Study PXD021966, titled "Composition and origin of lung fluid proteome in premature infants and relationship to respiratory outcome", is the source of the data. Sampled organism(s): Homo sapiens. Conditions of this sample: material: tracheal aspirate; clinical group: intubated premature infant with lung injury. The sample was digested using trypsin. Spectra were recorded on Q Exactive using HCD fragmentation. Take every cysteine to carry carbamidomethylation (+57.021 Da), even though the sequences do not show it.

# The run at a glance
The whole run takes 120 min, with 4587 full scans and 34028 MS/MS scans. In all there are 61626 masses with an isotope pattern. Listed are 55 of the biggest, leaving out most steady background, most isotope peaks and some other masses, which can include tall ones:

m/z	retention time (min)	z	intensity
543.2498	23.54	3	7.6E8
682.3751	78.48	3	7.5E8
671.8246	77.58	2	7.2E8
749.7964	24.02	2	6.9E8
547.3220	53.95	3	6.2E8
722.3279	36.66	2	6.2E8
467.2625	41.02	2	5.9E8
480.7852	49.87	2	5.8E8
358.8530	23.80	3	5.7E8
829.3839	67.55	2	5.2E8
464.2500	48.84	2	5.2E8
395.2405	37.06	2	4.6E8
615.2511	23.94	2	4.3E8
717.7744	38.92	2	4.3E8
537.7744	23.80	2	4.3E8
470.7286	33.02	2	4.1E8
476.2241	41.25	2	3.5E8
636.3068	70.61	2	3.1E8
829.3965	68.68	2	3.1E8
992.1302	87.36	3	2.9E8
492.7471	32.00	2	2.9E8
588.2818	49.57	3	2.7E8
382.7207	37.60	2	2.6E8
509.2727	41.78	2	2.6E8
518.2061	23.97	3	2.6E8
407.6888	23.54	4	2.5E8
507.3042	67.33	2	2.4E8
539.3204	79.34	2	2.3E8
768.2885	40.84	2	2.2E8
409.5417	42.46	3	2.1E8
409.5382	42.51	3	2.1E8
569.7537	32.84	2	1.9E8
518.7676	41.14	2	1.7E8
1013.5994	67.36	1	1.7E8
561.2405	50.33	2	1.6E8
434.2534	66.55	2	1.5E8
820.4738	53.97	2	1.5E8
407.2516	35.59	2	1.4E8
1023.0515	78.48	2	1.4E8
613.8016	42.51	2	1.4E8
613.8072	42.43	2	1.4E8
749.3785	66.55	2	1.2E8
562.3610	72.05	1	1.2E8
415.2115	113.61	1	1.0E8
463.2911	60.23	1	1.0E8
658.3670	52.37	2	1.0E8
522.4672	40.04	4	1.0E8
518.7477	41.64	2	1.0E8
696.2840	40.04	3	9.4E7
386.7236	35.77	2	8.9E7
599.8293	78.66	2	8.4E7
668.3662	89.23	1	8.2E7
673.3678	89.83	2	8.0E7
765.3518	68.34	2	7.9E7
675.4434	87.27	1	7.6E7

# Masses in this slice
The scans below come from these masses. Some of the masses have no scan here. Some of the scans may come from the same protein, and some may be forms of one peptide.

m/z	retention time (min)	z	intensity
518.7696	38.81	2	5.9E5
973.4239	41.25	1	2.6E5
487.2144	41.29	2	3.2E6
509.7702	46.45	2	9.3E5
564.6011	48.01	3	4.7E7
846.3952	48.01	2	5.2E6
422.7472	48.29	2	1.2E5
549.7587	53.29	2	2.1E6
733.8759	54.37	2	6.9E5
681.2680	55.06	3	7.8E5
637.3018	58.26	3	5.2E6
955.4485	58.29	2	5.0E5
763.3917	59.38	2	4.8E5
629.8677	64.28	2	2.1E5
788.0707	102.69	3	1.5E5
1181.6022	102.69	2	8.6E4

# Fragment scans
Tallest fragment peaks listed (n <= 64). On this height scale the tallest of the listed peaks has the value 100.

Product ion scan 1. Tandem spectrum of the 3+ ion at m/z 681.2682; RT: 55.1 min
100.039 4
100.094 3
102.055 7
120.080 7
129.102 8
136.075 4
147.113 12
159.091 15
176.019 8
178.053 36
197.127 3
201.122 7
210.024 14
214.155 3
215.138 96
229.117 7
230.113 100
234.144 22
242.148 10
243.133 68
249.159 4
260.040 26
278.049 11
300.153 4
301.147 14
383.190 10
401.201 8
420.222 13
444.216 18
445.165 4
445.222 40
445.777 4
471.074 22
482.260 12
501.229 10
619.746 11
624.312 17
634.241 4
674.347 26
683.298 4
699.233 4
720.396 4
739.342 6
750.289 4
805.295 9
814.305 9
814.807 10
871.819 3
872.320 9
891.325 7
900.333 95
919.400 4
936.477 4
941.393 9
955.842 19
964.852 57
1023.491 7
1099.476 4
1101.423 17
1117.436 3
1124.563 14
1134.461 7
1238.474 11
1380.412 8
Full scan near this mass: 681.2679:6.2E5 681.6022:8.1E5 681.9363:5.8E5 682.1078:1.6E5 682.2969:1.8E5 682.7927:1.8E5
Plausible peptides:
* IEGDEEMHCSDDGFWSK (firm)
Source protein: Complement factor H (CFH, P08603)
Fragment annotation: 147.113 [y1+], 234.144 [y2+], 420.222 [y3+], 624.312 [y5+], 739.342 [y6+], 941.393 [y8+], 1101.423 [y9+], 1238.474 [y10+], 619.746 [y10++], 814.305 [y13++], 871.819 [y14++], 900.333 [y15++], 964.852 [y16++], 243.133 [b2+], 300.153 [b3+], 129.102 [y1-H2O+], 805.295 [y13-H2O++], 891.325 [y15-H2O++], 955.842 [y16-H2O++], 215.138 [a2+], 102.055 [imm. E], 120.080 [imm. F], 159.091 [imm. W], 814.807 [y13++ isotope]

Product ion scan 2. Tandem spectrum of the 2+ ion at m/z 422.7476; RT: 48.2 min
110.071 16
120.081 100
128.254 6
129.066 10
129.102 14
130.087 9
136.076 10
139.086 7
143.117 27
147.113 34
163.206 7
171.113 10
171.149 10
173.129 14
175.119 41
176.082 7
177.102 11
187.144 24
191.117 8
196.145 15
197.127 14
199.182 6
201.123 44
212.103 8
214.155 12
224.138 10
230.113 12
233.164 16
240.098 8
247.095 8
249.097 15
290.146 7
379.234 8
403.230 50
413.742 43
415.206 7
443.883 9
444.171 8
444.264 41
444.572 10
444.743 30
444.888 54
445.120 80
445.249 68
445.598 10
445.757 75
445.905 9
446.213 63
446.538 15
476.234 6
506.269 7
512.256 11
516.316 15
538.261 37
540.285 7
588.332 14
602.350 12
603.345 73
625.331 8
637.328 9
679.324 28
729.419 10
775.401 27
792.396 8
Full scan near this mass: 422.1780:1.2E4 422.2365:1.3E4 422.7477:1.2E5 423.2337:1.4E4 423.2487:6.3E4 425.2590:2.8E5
Plausible peptides:
* QLSLLDR (firm)
Source protein: Alpha-1-antichymotrypsin (SERPINA3, P01011)
Fragment annotation: 175.119 [y1+], 290.146 [y2+], 403.230 [y3+], 516.316 [y4+], 603.345 [y5+], 224.138 [b2-H2O+], 214.155 [a2+], 413.742 [p-H2O++]

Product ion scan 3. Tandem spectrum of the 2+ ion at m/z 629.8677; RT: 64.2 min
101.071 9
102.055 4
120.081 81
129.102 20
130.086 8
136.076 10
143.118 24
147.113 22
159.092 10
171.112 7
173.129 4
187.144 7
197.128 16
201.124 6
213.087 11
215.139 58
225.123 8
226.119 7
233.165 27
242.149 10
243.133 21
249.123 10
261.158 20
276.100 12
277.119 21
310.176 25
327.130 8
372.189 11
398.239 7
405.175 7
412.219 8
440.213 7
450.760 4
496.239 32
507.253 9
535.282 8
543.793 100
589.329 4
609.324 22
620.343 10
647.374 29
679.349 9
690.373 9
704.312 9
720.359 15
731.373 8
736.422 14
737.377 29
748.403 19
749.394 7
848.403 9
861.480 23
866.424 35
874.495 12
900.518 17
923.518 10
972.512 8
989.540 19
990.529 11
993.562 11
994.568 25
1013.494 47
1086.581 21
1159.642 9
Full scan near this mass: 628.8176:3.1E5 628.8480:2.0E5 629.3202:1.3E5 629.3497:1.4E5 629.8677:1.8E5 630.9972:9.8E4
Plausible peptides:
* VGIQIQTLMQK (good)
Source protein: Transcobalamin-1 (TCN1, P20061)
Fragment annotation: 147.113 [y1+], 620.343 [y5+], 748.403 [y6+], 861.480 [y7+], 989.540 [y8+], 1159.642 [y10+], 398.239 [b4+], 130.086 [y1-NH3+], 731.373 [y6-NH3+], 972.512 [y8-NH3+], 129.102 [a2+], 101.071 [imm. Q]

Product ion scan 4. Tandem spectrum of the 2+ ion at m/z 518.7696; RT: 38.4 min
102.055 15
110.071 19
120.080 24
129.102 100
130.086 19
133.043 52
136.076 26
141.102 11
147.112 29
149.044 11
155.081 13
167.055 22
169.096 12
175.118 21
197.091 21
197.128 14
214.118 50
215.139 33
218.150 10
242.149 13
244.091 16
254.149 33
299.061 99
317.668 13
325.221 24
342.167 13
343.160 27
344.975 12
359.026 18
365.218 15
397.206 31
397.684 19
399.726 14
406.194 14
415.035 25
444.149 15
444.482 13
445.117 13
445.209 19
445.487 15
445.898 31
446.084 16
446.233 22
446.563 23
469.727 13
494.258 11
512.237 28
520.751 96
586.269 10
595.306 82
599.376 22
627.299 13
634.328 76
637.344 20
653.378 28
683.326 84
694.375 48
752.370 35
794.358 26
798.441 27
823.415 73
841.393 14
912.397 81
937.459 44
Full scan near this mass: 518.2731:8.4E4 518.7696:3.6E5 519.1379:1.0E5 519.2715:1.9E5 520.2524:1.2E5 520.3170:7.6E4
Plausible peptides:
* VNEVTEFAK (firm)
Source protein: Albumin (ALB, P02768)
Fragment annotation: 147.112 [y1+], 218.150 [y2+], 365.218 [y3+], 494.258 [y4+], 595.306 [y5+], 694.375 [y6+], 823.415 [y7+], 937.459 [y8+], 214.118 [b2+], 343.160 [b3+], 129.102 [y1-H2O+], 130.086 [y1-NH3+], 197.091 [b2-NH3+], 102.055 [imm. E], 120.080 [imm. F]

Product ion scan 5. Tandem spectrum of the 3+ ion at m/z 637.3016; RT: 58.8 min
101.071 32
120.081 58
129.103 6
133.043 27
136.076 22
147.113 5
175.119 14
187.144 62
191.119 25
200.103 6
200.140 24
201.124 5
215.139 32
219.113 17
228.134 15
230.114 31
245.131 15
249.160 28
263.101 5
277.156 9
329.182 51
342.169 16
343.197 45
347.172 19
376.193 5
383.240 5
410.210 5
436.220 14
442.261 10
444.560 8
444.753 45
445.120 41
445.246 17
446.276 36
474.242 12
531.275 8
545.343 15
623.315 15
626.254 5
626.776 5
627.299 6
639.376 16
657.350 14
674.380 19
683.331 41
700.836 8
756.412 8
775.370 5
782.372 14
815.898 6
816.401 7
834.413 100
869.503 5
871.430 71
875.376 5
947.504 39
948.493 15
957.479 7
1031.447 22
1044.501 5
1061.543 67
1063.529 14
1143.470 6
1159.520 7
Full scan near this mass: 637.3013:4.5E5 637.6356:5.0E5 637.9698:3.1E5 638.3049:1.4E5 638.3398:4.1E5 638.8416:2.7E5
Plausible peptides:
* FAQYLQQCPFEDHVK (firm)
Source protein: Albumin (ALB, P02768)
Fragment annotation: 147.113 [y1+], 383.240 [y3+], 871.430 [y7+], 436.220 [y7++], 1159.520 [y9+], 700.836 [y11++], 782.372 [y12++], 219.113 [b2+], 347.172 [b3+], 623.315 [b5+], 129.103 [y1-H2O+], 191.119 [a2+], 626.254 [PFEDH internal], 101.071 [imm. Q], 120.081 [imm. F], 133.043 [imm. C(cam)], 136.076 [imm. Y]

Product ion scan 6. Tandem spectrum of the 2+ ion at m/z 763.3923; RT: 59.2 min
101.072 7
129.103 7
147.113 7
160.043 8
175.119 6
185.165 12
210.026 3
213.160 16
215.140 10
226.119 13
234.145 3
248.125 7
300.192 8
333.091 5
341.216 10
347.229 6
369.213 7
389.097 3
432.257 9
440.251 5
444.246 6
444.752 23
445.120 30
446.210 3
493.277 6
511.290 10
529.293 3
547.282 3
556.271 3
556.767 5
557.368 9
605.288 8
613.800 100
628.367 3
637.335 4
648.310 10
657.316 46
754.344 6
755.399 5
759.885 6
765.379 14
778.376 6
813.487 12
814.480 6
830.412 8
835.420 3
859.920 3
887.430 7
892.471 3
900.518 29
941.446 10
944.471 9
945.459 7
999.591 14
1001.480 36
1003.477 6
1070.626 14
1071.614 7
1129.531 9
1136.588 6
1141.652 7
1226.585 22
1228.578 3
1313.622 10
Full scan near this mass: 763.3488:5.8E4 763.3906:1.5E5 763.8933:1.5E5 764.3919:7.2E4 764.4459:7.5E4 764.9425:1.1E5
Plausible peptides:
* VLSPQGGGPWDSVAR (firm)
Source protein: Advanced glycosylation end product-specific receptor (AGER, Q15109)
Fragment annotation: 175.119 [y1+], 432.257 [y4+], 547.282 [y5+], 830.412 [y7+], 887.430 [y8+], 944.471 [y9+], 1001.480 [y10+], 1129.531 [y11+], 1226.585 [y12+], 613.800 [y12++], 1313.622 [y13+], 657.316 [y13++], 213.160 [b2+], 300.192 [b3+], 556.271 [y11-H2O++], 556.767 [y11-NH3++], 605.288 [y12-NH3++], 648.310 [y13-H2O++], 185.165 [a2+], 226.119 [PQ internal], 101.072 [imm. Q]

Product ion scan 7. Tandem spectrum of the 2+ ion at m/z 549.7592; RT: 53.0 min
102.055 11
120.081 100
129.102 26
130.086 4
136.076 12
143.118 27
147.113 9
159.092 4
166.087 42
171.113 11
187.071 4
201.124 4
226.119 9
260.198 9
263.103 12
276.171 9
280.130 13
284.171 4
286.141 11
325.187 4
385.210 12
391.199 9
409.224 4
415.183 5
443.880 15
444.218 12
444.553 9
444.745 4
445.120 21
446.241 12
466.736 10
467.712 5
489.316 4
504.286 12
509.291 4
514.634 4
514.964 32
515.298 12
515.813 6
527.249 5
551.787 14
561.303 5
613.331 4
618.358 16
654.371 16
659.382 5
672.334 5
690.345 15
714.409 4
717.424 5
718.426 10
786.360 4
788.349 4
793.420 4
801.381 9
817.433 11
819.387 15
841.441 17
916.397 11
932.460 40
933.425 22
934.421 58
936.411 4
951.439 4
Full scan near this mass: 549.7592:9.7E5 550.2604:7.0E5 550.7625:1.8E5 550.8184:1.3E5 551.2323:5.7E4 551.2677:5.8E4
Plausible peptides:
* FKDLGEENF (firm)
Source protein: Albumin (ALB, P02768)
Fragment annotation: 166.087 [y1+], 280.130 [y2+], 951.439 [y8+], 276.171 [b2+], 391.199 [b3+], 504.286 [b4+], 561.303 [b5+], 690.345 [b6+], 819.387 [b7+], 933.425 [b8+], 263.103 [y2-NH3+], 934.421 [y8-NH3+], 467.712 [y8-NH3++], 672.334 [b6-H2O+], 801.381 [b7-H2O+], 916.397 [b8-NH3+], 143.118 [LG-CO internal], 171.113 [LG internal], 187.071 [GE internal], 286.141 [DLG internal], 415.183 [DLGE internal], 102.055 [imm. E], 120.081 [imm. F]

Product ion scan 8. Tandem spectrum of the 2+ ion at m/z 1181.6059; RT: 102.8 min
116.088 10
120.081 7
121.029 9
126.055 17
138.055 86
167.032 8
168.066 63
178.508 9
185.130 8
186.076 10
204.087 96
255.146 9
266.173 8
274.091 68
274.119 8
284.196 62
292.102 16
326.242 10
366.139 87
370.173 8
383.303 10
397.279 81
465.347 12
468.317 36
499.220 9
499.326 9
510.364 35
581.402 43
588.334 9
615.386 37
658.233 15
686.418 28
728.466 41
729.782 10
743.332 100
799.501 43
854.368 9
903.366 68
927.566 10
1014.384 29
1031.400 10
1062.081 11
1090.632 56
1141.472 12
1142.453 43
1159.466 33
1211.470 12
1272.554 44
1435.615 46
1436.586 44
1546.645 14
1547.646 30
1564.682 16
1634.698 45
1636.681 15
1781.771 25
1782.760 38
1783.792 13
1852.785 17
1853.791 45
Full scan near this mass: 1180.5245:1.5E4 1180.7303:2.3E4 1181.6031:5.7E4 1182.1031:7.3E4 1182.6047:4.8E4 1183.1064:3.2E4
Plausible peptides:
* ALVLIAFAQYLQQCPFEDHV (firm)
Source protein: Albumin (ALB, P02768)
Fragment annotation: 255.146 [y2+], 370.173 [y3+], 499.220 [y4+], 743.332 [y6+], 903.366 [y7+], 1159.466 [y9+], 1272.554 [y10+], 1435.615 [y11+], 1634.698 [y13+], 1781.771 [y14+], 185.130 [b2+], 284.196 [b3+], 397.279 [b4+], 510.364 [b5+], 581.402 [b6+], 728.466 [b7+], 799.501 [b8+], 927.566 [b9+], 1090.632 [b10+], 1014.384 [y8-NH3+], 1141.472 [y9-H2O+], 1142.453 [y9-NH3+], 1546.645 [y12-NH3+], 326.242 [LVL internal], 120.081 [imm. F], 1782.760 [y14+ isotope]

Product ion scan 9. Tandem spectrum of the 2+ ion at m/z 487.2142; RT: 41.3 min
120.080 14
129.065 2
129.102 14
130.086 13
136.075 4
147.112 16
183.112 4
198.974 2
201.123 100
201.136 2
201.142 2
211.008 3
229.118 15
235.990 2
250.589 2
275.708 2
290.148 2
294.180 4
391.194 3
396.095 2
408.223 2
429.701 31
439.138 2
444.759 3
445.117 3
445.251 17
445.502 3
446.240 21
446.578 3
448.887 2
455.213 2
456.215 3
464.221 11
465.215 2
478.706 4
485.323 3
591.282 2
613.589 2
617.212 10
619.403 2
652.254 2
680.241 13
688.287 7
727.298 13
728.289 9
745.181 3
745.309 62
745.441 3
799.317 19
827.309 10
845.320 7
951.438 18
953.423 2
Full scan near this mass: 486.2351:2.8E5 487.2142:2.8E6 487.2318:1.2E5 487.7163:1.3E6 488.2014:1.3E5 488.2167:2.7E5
Plausible peptides:
* DLGEENFK, carrying a sodium ion in place of a proton (+21.982 Da) at an undetermined site (good)
Source protein: Albumin (ALB, P02768)
Fragment annotation: 147.112 [y1+], 294.180 [y2+], 408.223 [y3+], 688.287 [y5+], 745.309 [y6+], 429.701 [y7++], 229.118 [b2+], 680.241 [b6+], 827.309 [b7+], 129.102 [y1-H2O+], 130.086 [y1-NH3+], 391.194 [y3-NH3+], 727.298 [y6-H2O+], 728.289 [y6-NH3+], 201.123 [a2+], 652.254 [a6+], 799.317 [a7+], 120.080 [imm. F]

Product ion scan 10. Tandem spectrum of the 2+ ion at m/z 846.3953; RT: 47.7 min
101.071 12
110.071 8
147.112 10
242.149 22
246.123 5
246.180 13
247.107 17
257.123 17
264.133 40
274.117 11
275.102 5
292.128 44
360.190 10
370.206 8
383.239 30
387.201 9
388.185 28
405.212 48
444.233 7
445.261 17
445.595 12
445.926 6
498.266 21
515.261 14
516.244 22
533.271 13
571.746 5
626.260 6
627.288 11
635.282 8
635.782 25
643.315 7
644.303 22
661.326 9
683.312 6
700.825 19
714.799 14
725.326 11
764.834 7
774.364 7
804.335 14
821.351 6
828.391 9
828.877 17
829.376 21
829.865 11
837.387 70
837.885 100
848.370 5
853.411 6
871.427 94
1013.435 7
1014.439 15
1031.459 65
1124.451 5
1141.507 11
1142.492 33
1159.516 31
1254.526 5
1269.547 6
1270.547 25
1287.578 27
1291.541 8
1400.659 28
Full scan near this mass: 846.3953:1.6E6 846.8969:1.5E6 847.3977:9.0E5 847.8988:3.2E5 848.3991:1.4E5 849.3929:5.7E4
Relative to scan 5, the neutral mass is about 218.11 Da lighter. Shared peaks include that scan's y1+, y3+, y7+, y9+ and y11++. Shifted by that mass: scan 5's b5+ to 405.212 (b3+ here).
Plausible peptides:
* QYLQQCPFEDHVK (firm)
Source protein: Albumin (ALB, P02768)
Fragment annotation: 147.112 [y1+], 246.180 [y2+], 383.239 [y3+], 498.266 [y4+], 871.427 [y7+], 1031.459 [y8+], 1159.516 [y9+], 1287.578 [y10+], 1400.659 [y11+], 700.825 [y11++], 292.128 [b2+], 405.212 [b3+], 533.271 [b4+], 661.326 [b5+], 821.351 [b6+], 853.411 [y7-H2O+], 1014.439 [y8-NH3+], 1141.507 [y9-H2O+], 1142.492 [y9-NH3+], 571.746 [y9-NH3++], 1270.547 [y10-NH3+], 635.282 [y10-H2O++], 635.782 [y10-NH3++], 274.117 [b2-H2O+], 275.102 [b2-NH3+], 387.201 [b3-H2O+], 388.185 [b3-NH3+], 515.261 [b4-H2O+], 643.315 [b5-H2O+], 804.335 [b6-NH3+], 1291.541 [b10-H2O+], 714.799 [b11-H2O++], 764.834 [b12-NH3++], 101.071 [a1+], 264.133 [a2+], 837.387 [p-H2O++], 837.885 [p-NH3++], 242.149 [LQ internal], 257.123 [QQ internal], 370.206 [LQQ internal], 725.326 [PFEDHV internal], 110.071 [imm. H]

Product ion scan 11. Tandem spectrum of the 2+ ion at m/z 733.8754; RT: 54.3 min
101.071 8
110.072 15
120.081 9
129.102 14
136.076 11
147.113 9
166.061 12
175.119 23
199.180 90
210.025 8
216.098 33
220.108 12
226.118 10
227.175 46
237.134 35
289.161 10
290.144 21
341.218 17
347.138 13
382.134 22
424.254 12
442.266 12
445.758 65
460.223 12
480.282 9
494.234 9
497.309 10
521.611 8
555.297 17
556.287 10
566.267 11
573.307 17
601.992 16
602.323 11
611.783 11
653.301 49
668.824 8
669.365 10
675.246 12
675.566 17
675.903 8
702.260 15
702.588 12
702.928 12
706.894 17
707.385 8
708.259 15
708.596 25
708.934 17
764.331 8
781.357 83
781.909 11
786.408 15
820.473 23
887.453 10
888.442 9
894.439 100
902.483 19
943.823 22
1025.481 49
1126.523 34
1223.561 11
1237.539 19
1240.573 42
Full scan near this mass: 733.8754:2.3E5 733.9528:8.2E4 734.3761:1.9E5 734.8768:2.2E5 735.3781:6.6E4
Plausible peptides:
* LLNTMIQSNYNR (firm)
Source protein: Transcobalamin-1 (TCN1, P20061)
Fragment annotation: 175.119 [y1+], 289.161 [y2+], 566.267 [y4+], 653.301 [y5+], 781.357 [y6+], 894.439 [y7+], 1025.481 [y8+], 1126.523 [y9+], 1240.573 [y10+], 227.175 [b2+], 341.218 [b3+], 442.266 [b4+], 573.307 [b5+], 764.331 [y6-NH3+], 611.783 [y10-H2O++], 668.824 [y11-NH3++], 424.254 [b4-H2O+], 555.297 [b5-H2O+], 669.365 [b6-NH3+], 199.180 [a2+], 216.098 [NT internal], 347.138 [NTM internal], 460.223 [LNTM internal], 101.071 [imm. Q], 136.076 [imm. Y]

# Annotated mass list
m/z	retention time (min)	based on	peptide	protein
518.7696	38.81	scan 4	VNEVTEFAK	ALB
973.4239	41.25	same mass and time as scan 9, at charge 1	DLGEENFK and a sodium ion in place of a proton (+21.982 Da), position not fixed by the fragments	ALB
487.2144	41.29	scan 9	DLGEENFK, carrying a sodium ion in place of a proton (+21.982 Da) at an undetermined site	ALB
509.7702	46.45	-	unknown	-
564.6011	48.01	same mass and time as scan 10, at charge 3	QYLQQCPFEDHVK	ALB
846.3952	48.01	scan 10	QYLQQCPFEDHVK	ALB
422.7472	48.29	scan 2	QLSLLDR	SERPINA3
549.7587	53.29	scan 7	FKDLGEENF	ALB
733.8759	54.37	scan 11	LLNTMIQSNYNR	TCN1
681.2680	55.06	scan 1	IEGDEEMHCSDDGFWSK	CFH
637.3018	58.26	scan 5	FAQYLQQCPFEDHVK	ALB
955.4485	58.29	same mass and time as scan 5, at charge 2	FAQYLQQCPFEDHVK	ALB
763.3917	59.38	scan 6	VLSPQGGGPWDSVAR	AGER
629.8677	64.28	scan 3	VGIQIQTLMQK	TCN1
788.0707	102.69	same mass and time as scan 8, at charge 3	ALVLIAFAQYLQQCPFEDHV	ALB
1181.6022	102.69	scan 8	ALVLIAFAQYLQQCPFEDHV	ALB

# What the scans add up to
- Scans 3 and 11: 2 peptides of Transcobalamin-1 (TCN1, P20061). These scans cover residues 39-50 and 64-74 of its 433 residues.
- Scans 4, 5, 7, 8, 9 and 10: 6 peptides of Albumin (ALB, P02768). These scans cover residues 35-65 and 67-75 of its 609 residues.